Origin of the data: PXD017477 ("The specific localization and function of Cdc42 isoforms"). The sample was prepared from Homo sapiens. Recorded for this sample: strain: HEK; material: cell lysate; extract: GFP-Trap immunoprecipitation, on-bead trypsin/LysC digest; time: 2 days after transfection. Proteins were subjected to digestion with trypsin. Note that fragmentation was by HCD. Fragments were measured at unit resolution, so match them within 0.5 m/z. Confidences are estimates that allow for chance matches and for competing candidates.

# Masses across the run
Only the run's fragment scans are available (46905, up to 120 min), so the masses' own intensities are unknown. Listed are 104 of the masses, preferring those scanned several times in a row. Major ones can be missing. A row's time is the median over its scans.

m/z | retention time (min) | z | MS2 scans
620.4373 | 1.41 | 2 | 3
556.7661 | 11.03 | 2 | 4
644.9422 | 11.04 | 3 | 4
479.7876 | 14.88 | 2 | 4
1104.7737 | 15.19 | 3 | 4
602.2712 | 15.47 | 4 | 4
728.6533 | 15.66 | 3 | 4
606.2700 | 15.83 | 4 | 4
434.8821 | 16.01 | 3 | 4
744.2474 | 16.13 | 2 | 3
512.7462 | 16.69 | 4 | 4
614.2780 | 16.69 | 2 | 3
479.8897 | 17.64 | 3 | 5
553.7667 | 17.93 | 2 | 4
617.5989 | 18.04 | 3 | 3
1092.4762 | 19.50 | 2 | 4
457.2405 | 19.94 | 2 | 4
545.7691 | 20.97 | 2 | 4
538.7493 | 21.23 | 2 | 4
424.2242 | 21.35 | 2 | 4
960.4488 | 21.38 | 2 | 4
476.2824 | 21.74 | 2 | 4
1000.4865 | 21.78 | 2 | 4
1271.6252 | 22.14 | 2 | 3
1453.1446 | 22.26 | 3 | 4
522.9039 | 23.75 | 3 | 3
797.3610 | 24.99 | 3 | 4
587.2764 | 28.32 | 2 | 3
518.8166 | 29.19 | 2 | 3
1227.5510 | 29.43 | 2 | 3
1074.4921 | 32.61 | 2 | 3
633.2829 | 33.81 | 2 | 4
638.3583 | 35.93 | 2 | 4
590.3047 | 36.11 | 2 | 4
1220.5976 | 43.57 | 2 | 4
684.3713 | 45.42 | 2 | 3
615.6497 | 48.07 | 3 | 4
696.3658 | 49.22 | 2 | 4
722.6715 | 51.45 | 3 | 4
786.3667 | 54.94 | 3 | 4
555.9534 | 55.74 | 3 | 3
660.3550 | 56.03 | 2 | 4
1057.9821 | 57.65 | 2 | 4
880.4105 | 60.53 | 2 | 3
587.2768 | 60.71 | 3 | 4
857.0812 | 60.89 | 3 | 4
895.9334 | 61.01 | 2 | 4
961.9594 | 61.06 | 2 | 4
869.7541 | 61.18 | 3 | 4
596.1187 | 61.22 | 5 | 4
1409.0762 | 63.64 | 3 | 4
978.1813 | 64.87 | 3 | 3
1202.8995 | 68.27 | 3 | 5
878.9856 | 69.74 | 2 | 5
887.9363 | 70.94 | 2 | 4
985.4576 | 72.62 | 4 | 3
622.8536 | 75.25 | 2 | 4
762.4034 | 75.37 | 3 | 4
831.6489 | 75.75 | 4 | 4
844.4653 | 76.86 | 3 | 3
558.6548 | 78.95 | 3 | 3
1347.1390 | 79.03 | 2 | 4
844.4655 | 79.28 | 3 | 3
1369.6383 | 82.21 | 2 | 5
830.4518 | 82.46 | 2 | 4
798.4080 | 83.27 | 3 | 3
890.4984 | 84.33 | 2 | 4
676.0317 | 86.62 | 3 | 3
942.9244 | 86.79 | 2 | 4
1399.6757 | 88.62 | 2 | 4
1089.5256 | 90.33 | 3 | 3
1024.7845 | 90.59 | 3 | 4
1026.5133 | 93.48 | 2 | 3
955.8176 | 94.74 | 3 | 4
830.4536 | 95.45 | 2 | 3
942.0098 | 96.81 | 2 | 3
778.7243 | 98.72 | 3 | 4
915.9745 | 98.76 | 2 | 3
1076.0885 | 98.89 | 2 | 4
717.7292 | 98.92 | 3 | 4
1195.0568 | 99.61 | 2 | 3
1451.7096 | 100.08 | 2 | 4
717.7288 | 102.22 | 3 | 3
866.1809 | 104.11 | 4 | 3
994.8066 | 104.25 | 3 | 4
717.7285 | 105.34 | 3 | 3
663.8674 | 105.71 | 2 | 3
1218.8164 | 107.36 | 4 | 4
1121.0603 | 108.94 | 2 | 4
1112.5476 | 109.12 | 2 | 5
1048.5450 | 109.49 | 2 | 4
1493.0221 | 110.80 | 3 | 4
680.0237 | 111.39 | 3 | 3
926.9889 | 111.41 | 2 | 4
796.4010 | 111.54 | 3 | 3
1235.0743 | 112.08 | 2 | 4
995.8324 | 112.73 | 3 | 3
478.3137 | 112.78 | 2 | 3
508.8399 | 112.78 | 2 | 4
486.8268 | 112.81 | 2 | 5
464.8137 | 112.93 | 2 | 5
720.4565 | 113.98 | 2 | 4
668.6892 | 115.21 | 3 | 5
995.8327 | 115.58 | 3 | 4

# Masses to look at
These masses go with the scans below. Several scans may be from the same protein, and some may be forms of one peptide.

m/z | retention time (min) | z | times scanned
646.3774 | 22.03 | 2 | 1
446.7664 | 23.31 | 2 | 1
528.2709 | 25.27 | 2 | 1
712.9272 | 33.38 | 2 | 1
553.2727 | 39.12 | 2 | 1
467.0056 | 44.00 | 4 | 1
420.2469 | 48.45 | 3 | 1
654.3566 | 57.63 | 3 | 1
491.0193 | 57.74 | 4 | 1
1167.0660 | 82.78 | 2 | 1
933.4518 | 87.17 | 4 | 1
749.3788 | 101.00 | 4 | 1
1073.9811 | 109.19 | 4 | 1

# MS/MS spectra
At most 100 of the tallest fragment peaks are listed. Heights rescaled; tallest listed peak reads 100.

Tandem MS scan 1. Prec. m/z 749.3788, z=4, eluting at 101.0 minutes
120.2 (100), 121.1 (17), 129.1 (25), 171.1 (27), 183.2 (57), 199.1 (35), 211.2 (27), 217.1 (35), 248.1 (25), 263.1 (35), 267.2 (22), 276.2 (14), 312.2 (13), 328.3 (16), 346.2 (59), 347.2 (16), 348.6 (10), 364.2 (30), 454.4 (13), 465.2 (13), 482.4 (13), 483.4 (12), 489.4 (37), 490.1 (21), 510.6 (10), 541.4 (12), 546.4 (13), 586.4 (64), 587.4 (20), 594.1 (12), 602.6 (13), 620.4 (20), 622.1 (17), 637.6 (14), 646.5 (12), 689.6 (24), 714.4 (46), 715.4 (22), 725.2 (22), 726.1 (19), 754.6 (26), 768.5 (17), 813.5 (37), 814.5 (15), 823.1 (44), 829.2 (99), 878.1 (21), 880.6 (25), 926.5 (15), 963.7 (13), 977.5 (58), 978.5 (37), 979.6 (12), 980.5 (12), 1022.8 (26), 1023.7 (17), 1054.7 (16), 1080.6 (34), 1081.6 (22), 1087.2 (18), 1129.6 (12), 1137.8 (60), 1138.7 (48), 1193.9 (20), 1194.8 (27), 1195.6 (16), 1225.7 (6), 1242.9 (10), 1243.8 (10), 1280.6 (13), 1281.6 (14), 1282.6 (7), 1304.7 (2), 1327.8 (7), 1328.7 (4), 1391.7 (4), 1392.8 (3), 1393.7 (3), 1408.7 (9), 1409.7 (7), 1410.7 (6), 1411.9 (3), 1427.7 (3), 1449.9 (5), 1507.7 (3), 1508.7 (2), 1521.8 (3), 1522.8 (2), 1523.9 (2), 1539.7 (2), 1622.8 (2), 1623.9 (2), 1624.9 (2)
Assigned peaks: 120.2 = immonium F; 829.2 = y22^3+; 1137.8 = y20^2+; 346.2 = b3-H2O; 977.5 = y8; 978.5 = y8 13C; 489.4 = y8^2+; 217.1 = b2; 199.1 = b2-H2O; 1080.6 = y9; 364.2 = b3; 1022.8 = y18^2+; 129.1 = y1-H2O; 880.6 = y7 or y15^2+; 1081.6 = y9 13C; 725.2 = y19^3+; 267.2 = y4^2+; 878.1 = y23^3+; 620.4 = y5; 1193.9 = y10 or y21^2+; 1087.2 = y19^2+; 276.2 = y2; 1280.6 = y11; 980.5 = a9; 1242.9 = y22^2+; 1408.7 = y12; 1409.7 = y12 13C; 1391.7 = y12-NH3; 1392.8 = y12-NH3 13C; 1521.8 = y13; 1522.8 = y13 13C; 1622.8 = y14; 1623.9 = y14 13C
Leading candidate: ESFFPLTEGNLHTIQSLCPFLSKEEK
Est. probability: 90%
Protein: E3 ubiquitin-protein ligase listerin (LTN1, O94822)

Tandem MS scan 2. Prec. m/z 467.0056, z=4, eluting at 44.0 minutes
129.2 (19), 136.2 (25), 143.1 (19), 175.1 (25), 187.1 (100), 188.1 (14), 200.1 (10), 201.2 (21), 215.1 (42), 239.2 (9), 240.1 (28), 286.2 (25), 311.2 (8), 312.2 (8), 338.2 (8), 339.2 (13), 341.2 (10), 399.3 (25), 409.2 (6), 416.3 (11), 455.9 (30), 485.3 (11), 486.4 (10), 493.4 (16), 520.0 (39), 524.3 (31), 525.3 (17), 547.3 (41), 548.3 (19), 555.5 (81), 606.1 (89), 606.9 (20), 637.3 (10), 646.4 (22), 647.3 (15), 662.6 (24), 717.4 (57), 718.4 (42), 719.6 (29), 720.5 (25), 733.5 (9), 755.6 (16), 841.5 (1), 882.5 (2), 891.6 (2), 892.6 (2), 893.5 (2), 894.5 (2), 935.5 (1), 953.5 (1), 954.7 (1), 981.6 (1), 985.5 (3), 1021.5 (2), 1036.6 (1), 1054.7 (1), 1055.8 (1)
Assigned peaks: 606.1 = y10^2+; 555.5 = y9^2+; 520.0 = y8^2+; 524.3 = b5-H2O; 455.9 = y7^2+; 240.1 = b2-NH3; 175.1 = y1; 399.3 = y6^2+ or a4; 662.6 = y11^2+; 129.2 = b2^2+; 755.6 = y13^2+; 339.2 = b3-NH3; 637.3 = b6-H2O; 239.2 = b2-H2O; 338.2 = b3-H2O; 409.2 = b4-H2O; 893.5 = y7-NH3; 894.5 = y7-NH3 13C
Leading candidate: QQVADLTAQLHELSRR
Est. probability: 99%
Protein: Disheveled-associated activator of morphogenesis 1 (DAAM1, Q9Y4D1)

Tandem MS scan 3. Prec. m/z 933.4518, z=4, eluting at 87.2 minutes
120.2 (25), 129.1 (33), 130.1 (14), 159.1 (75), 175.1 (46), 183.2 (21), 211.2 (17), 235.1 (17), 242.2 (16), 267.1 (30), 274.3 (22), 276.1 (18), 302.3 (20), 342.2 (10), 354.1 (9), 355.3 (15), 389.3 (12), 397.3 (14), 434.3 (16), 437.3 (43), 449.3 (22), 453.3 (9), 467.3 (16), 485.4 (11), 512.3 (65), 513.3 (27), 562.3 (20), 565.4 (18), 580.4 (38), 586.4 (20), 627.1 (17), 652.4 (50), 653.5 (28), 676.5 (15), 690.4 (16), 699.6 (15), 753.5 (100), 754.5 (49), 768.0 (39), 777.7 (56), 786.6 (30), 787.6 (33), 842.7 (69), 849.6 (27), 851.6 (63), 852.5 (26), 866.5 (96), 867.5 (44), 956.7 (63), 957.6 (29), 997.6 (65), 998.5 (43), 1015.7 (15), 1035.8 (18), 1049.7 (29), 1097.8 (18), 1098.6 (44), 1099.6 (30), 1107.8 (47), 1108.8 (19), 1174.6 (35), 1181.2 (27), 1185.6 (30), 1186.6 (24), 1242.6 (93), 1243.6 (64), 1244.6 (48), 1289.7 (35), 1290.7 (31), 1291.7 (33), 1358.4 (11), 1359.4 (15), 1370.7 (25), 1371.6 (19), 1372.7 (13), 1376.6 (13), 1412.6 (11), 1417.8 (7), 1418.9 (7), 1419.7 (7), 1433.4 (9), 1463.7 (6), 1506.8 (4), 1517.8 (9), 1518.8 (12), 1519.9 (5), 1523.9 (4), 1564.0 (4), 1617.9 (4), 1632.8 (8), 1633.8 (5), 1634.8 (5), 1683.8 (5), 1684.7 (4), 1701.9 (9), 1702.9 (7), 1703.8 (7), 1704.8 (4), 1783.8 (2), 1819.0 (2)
Assigned peaks: 753.5 = y6; 866.5 = y7; 1242.6 = y11; 159.1 = immonium W; 997.6 = y8; 1243.6 = y11 13C; 652.4 = y5; 754.5 = y6 13C; 1107.8 = b20^2+; 175.1 = y1; 867.5 = y7 13C; 1098.6 = y9; 998.5 = y8 13C; 437.3 = y3; 580.4 = b5; 1185.6 = y10; 1099.6 = y9 13C; 267.1 = b2; 786.6 = b15^2+; 653.5 = y5 13C; 1181.2 = b21^2+; 849.6 = b23^3+ or y7-NH3; 120.2 = immonium F; 1370.7 = y12; 1186.6 = y10 13C; 449.3 = b4-H2O; 274.3 = y2; 562.3 = b5-H2O; 1371.6 = y12 13C; 565.4 = y4; 467.3 = b4; 690.4 = b6-H2O; 699.6 = b13^2+; 1517.8 = y13; 354.1 = b3; 1433.4 = b26^2+; 1463.7 = y26^2+; 1819.0 = y15
Leading candidate: EHSLIKPYQ[Deamidated]GVGSSSMPLWDFQGSTMLTSQYVR
Est. probability: 40%
Competing matches: EHSLIKPYQGVGSSSMPLWDFQ[Deamidated]GSTMLTSQYVR (prob. 25%)
Protein: Vesicular integral-membrane protein VIP36 (LMAN2, Q12907), if the peptide is right

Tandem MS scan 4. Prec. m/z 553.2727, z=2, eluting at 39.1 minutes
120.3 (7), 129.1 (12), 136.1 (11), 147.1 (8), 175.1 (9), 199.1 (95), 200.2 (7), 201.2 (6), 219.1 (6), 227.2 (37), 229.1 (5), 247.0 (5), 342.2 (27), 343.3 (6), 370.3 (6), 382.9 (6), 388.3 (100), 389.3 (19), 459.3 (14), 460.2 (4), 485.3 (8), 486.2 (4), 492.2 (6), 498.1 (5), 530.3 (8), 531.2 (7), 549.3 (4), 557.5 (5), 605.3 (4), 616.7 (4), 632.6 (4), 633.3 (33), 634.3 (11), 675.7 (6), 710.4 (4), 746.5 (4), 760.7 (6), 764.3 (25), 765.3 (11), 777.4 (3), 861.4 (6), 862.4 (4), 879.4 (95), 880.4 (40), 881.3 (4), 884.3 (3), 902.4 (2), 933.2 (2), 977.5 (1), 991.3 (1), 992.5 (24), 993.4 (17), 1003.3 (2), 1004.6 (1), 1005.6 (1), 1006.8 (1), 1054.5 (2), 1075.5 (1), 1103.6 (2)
Assigned peaks: 388.3 = y4; 879.4 = y9; 199.1 = a2; 880.4 = y9 13C; 227.2 = b2; 633.3 = y7; 342.2 = b3; 764.3 = y8; 992.5 = y10; 389.3 = y4 13C; 993.4 = y10 13C; 459.3 = y5; 129.1 = y1-H2O; 765.3 = y8 13C; 634.3 = y7 13C; 530.3 = y6; 147.1 = y1; 861.4 = y9-H2O; 370.3 = y4-H2O; 382.9 = y8^2+; 460.2 = y5 13C; 746.5 = y8-H2O
Leading candidate: ILDMCAAPGSK
Est. probability: 90%
Protein: RNA cytosine C(5)-methyltransferase NSUN2 (NSUN2, Q08J23)

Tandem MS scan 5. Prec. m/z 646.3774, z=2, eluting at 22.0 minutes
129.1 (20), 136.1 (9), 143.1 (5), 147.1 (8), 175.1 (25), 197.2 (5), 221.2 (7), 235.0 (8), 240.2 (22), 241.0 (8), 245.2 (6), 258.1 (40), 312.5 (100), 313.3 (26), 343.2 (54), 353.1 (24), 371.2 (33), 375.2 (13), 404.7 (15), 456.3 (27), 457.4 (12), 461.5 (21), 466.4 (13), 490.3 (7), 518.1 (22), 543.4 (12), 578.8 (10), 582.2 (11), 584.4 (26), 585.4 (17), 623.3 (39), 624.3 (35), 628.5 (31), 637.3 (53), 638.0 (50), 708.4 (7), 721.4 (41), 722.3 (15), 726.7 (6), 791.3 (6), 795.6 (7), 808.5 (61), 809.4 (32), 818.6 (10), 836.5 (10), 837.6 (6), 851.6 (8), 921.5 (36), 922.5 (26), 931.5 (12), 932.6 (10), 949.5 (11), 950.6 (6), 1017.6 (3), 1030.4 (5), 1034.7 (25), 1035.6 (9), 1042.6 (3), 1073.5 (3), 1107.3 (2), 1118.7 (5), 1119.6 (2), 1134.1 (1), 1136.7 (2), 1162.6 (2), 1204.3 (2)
Assigned peaks: 808.5 = y7; 343.2 = y3 or a3; 637.3 = p-H2O^2+; 721.4 = y6; 258.1 = b2; 921.5 = y8; 371.2 = b3; 809.4 = y7 13C; 456.3 = y4; 584.4 = y5; 922.5 = y8 13C; 175.1 = y1; 1034.7 = y9; 518.1 = y9^2+; 240.2 = b2-H2O; 461.5 = y8^2+; 722.3 = y6 13C; 404.7 = y7^2+; 466.4 = b4-H2O or b8-H2O^2+; 931.5 = b8-H2O; 949.5 = b8; 836.5 = b7; 1035.6 = y9 13C; 708.4 = b6; 950.6 = b8 13C; 837.6 = b7 13C; 1017.6 = y9-NH3; 1162.6 = y10
Leading candidate: EQLLSHKLPAR
Est. probability: 99%
Protein: E3 ubiquitin-protein ligase listerin (LTN1, O94822)

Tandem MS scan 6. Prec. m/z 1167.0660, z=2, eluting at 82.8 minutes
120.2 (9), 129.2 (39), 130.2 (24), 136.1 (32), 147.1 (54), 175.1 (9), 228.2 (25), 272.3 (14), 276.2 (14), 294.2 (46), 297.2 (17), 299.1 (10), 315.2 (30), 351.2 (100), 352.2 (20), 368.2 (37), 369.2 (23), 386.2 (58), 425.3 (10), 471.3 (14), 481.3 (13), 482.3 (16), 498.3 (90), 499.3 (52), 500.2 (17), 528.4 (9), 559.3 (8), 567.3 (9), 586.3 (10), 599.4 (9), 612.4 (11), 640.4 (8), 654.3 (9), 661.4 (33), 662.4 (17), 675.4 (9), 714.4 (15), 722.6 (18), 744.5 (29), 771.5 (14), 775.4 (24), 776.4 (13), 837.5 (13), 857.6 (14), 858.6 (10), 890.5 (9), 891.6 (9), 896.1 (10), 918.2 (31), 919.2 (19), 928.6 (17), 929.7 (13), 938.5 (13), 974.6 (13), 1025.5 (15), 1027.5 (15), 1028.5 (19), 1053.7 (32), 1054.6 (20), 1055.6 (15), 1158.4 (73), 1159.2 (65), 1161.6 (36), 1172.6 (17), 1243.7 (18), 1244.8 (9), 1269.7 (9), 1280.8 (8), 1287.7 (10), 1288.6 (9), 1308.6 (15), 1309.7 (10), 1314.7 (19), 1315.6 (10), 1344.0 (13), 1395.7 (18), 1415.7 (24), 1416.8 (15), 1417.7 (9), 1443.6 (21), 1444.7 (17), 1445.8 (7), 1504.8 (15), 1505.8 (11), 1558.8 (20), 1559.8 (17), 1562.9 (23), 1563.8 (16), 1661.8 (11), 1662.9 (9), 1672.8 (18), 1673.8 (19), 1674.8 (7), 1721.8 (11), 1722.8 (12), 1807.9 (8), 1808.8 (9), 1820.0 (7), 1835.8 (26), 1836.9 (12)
Assigned peaks: 351.2 = y3; 498.3 = y4; 1158.4 = p-H2O^2+; 386.2 = b4; 147.1 = y1; 294.2 = y2; 129.2 = y1-H2O; 368.2 = b4-H2O; 1161.6 = b10; 661.4 = y5; 1053.7 = y17^2+; 136.1 = immonium Y; 918.2 = y14^2+; 315.2 = b3; 1835.8 = b15; 228.2 = b2; 775.4 = y6 or b7; 1443.6 = y11; 352.2 = y3 13C; 1558.8 = y12 or b13; 1028.5 = b9-H2O; 1673.8 = b14 13C; 1672.8 = b14; 1395.7 = b12; 722.6 = y11^2+; 1444.7 = y11 13C; 297.2 = b3-H2O; 1172.6 = y9; 662.4 = y5 13C; 482.3 = b5-NH3; 1025.5 = y8; 1308.6 = b11; 276.2 = y2-H2O; 471.3 = a5; 938.5 = y7; 481.3 = b5-H2O; 974.6 = y15^2+; 1722.8 = y13 13C; 1836.9 = b15 13C; 1721.8 = y13; 612.4 = b6; 1309.7 = b11 13C; 1287.7 = y10; 120.2 = immonium F; 1288.6 = y10 13C; 890.5 = b8; 1807.9 = a15
Leading candidate: LNSAIIYDRDFSYNYFGFK
Est. probability: 99%
Protein: Ribonucleoside-diphosphate reductase large subunit (RRM1, P23921)

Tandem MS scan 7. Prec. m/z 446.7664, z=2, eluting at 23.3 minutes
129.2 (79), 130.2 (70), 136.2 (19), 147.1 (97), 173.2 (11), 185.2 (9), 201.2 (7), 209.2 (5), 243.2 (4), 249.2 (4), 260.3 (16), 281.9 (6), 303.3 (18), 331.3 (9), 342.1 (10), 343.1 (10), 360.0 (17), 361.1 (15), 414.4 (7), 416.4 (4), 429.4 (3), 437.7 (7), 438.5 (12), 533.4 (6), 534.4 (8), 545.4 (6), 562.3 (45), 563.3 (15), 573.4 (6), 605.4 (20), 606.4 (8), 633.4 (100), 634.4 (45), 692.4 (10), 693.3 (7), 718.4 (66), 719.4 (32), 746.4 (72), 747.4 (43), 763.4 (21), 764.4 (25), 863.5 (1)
Assigned peaks: 633.4 = b5; 147.1 = y1; 129.2 = y1-H2O; 746.4 = b6; 634.4 = b5 13C; 747.4 = b6 13C; 763.4 = y6; 136.2 = immonium Y; 260.3 = y2; 173.2 = a2; 692.4 = y5; 201.2 = b2; 437.7 = p-H2O^2+; 243.2 = y2-NH3
Leading candidate: EAYRLLK
Est. probability: 60%
Competing matches: YRLEALK (prob. 15%)
Protein: Kinesin-like protein KIF20B (KIF20B, Q96Q89), if the peptide is right

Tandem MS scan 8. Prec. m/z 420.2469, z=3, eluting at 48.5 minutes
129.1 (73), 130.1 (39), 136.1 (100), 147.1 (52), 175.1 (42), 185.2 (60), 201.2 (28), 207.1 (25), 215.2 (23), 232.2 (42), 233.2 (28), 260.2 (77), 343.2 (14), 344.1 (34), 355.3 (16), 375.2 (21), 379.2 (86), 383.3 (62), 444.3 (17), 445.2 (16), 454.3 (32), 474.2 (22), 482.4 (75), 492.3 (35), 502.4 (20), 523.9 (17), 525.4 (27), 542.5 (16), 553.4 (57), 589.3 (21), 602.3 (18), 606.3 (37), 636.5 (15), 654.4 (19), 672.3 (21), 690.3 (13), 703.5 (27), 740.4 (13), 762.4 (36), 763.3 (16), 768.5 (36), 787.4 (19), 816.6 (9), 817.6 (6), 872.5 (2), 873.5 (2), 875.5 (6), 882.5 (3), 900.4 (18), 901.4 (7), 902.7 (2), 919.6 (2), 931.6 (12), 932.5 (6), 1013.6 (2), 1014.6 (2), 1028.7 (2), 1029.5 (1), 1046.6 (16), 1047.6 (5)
Assigned peaks: 260.2 = y2; 129.1 = y1-H2O; 185.2 = a2; 147.1 = y1; 703.5 = y6; 474.2 = y4; 375.2 = y3; 602.3 = y5; 523.9 = y9^2+; 1046.6 = y9; 343.2 = y6-H2O^2+; 931.6 = y8; 816.6 = y7; 932.5 = y8 13C; 817.6 = y7 13C; 1047.6 = y9 13C
Leading candidate: VLDDLTKVDLK
Est. probability: 99%
Protein: E3 ubiquitin-protein ligase listerin (LTN1, O94822)

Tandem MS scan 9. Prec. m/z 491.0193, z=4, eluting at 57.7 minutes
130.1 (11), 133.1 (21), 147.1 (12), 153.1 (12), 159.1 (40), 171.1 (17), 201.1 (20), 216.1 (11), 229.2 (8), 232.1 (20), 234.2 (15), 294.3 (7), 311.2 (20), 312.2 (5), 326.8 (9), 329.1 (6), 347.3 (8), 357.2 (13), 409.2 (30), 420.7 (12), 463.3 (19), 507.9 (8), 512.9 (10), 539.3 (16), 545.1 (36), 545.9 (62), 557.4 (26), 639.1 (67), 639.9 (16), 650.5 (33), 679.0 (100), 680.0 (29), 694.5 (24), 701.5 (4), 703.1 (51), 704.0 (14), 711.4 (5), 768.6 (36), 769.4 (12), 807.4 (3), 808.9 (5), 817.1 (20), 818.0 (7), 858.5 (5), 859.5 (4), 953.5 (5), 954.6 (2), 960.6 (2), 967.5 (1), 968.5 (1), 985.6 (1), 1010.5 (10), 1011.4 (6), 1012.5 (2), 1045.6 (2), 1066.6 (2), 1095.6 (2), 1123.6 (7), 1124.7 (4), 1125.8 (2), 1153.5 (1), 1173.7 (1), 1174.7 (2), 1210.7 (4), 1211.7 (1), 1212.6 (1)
Assigned peaks: 679.0 = b11-H2O^2+; 639.1 = y10^2+; 545.9 = y9^2+; 703.1 = y11^2+; 159.1 = immonium W; 545.1 = y13^3+; 768.6 = y12^2+; 409.2 = b4-NH3; 557.4 = b5; 311.2 = b3-H2O; 817.1 = y13^2+; 232.1 = y2; 539.3 = b5-H2O or y13-H2O^3+; 216.1 = b2; 512.9 = y12^3+; 326.8 = y8^3+; 294.3 = y5^2+; 329.1 = b3; 960.6 = y8-NH3
Leading candidate: QSLPMQWLHRPLLEGR
Est. probability: 99%
Protein: E3 ubiquitin-protein ligase listerin (LTN1, O94822)

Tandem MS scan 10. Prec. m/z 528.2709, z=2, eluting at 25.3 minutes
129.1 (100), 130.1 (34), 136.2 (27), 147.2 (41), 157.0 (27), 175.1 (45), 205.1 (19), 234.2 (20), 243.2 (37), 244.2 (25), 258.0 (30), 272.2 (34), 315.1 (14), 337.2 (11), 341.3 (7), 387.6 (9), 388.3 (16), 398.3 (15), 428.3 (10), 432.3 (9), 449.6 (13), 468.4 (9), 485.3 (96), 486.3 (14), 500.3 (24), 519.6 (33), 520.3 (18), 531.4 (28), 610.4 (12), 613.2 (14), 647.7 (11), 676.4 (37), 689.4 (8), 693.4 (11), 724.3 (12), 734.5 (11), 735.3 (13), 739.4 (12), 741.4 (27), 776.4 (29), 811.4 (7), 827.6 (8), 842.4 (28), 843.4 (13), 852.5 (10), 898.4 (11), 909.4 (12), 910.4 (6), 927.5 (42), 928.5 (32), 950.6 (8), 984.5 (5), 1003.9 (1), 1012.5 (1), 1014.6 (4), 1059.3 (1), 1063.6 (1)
Assigned peaks: 129.1 = y1-H2O; 927.5 = y7; 147.2 = y1; 519.6 = p-H2O^2+; 136.2 = immonium Y; 741.4 = y6; 500.3 = y4; 234.2 = y2; 613.2 = y5; 315.1 = b2; 909.4 = b7; 337.2 = y3
Leading candidate: KWQIYCSK
Est. probability: 90%
Protein: Disheveled-associated activator of morphogenesis 1 (DAAM1, Q9Y4D1) (or a close relative)

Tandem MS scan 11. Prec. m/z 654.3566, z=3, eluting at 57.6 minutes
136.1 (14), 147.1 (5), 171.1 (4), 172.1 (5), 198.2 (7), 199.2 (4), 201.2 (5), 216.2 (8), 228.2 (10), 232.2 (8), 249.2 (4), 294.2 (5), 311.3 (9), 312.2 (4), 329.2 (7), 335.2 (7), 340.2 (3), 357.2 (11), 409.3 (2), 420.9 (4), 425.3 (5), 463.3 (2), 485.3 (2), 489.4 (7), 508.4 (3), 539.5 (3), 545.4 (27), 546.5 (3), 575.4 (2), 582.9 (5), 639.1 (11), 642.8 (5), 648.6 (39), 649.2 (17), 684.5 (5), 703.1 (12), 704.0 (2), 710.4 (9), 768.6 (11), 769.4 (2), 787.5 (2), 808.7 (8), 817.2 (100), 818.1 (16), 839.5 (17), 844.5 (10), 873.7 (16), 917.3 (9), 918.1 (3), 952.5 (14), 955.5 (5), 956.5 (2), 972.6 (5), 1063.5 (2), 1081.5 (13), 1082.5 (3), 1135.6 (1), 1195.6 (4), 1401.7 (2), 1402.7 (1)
The same neutral mass as scan 9, in a different charge state and at about the same time. Shared peaks include scan 9's b3, y2, y5^2+, y10^2+, y11^2+, y12^2+, y13^2+ and y13^3+.
Assigned peaks: 817.2 = y13^2+; 648.6 = p-H2O^3+; 545.4 = y13^3+; 873.7 = y14^2+; 703.1 = y11^2+; 768.6 = y12^2+; 639.1 = y10^2+; 917.3 = y15^2+; 311.3 = b3-H2O; 216.2 = b2; 232.2 = y2; 329.2 = b3; 198.2 = b2-H2O; 489.4 = y8^2+; 684.5 = y6; 294.2 = y5^2+; 582.9 = y14^3+; 409.3 = b4-NH3
Leading candidate: QSLPMQWLHRPLLEGR
Est. probability: 99%
Protein: E3 ubiquitin-protein ligase listerin (LTN1, O94822)

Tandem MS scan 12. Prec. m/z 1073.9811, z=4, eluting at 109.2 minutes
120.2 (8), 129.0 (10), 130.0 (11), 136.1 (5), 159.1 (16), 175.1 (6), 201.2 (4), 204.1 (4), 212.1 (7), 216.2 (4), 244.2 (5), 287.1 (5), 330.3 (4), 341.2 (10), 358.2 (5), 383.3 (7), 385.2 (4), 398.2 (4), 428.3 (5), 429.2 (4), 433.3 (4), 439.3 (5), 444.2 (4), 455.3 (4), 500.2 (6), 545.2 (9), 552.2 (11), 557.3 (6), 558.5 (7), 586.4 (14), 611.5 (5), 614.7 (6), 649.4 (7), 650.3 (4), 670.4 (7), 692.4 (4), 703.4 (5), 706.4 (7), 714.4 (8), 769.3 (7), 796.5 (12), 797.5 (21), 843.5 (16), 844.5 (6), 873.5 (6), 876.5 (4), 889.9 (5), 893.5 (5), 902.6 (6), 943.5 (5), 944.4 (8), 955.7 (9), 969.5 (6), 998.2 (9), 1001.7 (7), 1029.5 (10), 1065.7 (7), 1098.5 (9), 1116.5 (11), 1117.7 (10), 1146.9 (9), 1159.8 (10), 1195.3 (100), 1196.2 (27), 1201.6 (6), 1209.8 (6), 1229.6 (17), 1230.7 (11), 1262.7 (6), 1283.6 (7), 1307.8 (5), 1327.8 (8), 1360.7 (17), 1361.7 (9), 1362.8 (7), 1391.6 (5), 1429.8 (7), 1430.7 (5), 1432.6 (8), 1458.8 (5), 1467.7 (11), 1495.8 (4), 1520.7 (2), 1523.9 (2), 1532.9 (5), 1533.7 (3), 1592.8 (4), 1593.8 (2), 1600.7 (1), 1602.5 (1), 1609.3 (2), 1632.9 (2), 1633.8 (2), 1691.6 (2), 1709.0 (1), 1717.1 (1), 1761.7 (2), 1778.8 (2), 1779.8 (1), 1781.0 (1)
Assigned peaks: 1195.3 = y20^2+; 1229.6 = b10; 843.5 = b7; 159.1 = immonium W; 130.0 = y1-NH3; 1116.5 = b9; 1230.7 = b10 13C; 1029.5 = b8; 1117.7 = b9 13C; 1146.9 = y19^2+; 1098.5 = b9-H2O; 120.2 = immonium F; 873.5 = y7; 844.5 = b7 13C; 439.3 = y3; 136.1 = immonium Y; 1532.9 = y26^2+; 889.9 = y14^2+; 385.2 = b3; 1592.8 = y13; 1778.8 = y14; 1593.8 = y13 13C; 1632.9 = y28^2+; 1779.8 = y14 13C
Leading candidate: RVETNQDWSLM[+15.9949]CPNE[-18.0106]CPGLDEVWGEEFEKLYASYEK
Est. probability: 25%
Protein: Ribonucleoside-diphosphate reductase large subunit (RRM1, P23921), if the peptide is right

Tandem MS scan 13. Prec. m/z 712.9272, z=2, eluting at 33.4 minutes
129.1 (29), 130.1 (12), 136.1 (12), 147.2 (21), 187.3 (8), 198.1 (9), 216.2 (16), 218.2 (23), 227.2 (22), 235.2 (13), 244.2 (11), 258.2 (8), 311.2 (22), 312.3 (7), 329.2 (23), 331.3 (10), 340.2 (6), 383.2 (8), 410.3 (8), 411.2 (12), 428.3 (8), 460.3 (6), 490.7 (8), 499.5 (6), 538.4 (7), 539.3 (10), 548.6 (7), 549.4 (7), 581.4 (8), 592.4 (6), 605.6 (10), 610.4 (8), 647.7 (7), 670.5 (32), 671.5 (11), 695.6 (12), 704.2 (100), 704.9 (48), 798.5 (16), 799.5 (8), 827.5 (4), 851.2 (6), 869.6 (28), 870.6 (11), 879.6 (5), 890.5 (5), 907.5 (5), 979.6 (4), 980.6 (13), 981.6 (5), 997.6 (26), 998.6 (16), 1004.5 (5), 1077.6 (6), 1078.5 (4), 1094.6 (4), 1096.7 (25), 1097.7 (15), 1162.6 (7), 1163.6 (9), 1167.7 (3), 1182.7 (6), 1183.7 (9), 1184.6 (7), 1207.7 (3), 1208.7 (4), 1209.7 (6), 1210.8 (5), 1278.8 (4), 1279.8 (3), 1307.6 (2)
Assigned peaks: 704.2 = p-H2O^2+; 670.5 = y6; 129.1 = y1-H2O; 869.6 = y8; 997.6 = y9; 1096.7 = y10; 329.2 = b3; 218.2 = y2; 311.2 = b3-H2O; 147.2 = y1; 998.6 = y9 13C; 216.2 = b2; 798.5 = y7; 1097.7 = y10 13C; 980.6 = y9-NH3; 411.2 = b4-NH3; 870.6 = y8 13C; 671.5 = y6 13C; 539.3 = b5-NH3; 605.6 = y11^2+; 331.3 = y3; 198.1 = b2-H2O; 610.4 = b6-NH3; 410.3 = b4-H2O; 428.3 = b4; 799.5 = y7 13C; 538.4 = b5-H2O; 1077.6 = b10-NH3; 499.5 = y9^2+; 460.3 = y4; 1209.7 = y11; 1210.8 = y11 13C; 981.6 = y9-NH3 13C; 1094.6 = b10; 979.6 = y9-H2O; 1078.5 = b10-NH3 13C; 1207.7 = b11
Leading candidate: QSIVQAKPLEIAK
Est. probability: 99%
Protein: E3 ubiquitin-protein ligase listerin (LTN1, O94822)

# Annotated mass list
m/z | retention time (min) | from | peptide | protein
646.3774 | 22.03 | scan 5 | EQLLSHKLPAR | LTN1
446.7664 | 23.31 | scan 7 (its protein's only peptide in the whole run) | EAYRLLK (uncertain) | KIF20B, if the peptide is right (rests on one peptide)
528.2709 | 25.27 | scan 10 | KWQIYCSK | DAAM1 (or a close relative)
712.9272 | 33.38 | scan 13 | QSIVQAKPLEIAK | LTN1
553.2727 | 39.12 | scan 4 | ILDMCAAPGSK | NSUN2
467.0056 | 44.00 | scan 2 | QQVADLTAQLHELSRR | DAAM1
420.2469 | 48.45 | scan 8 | VLDDLTKVDLK | LTN1
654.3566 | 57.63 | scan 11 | QSLPMQWLHRPLLEGR | LTN1
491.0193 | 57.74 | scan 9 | QSLPMQWLHRPLLEGR | LTN1
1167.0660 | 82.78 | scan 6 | LNSAIIYDRDFSYNYFGFK | RRM1
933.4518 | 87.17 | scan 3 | EHSLIKPYQ[Deamidated]GVGSSSMPLWDFQGSTMLTSQYVR (only a guess) | LMAN2, if the peptide is right
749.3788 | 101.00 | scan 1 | ESFFPLTEGNLHTIQSLCPFLSKEEK | LTN1
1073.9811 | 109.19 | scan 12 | RVETNQDWSLM[+15.9949]CPNE[-18.0106]CPGLDEVWGEEFEKLYASYEK (only a guess) | RRM1, if the peptide is right

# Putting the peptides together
- Scans 1, 5, 8, 9, 11 and 13: 5 peptides of E3 ubiquitin-protein ligase listerin (LTN1, O94822). These scans cover residues 639-651, 701-711, 959-974, 1114-1139 and 1356-1366 of its 1766 residues.
- Scans 2 and 10: 2 peptides of Disheveled-associated activator of morphogenesis 1 (DAAM1, Q9Y4D1). These scans cover residues 82-89 and 506-521 of its 1078 residues. 1 of the peptides could also come from a close relative.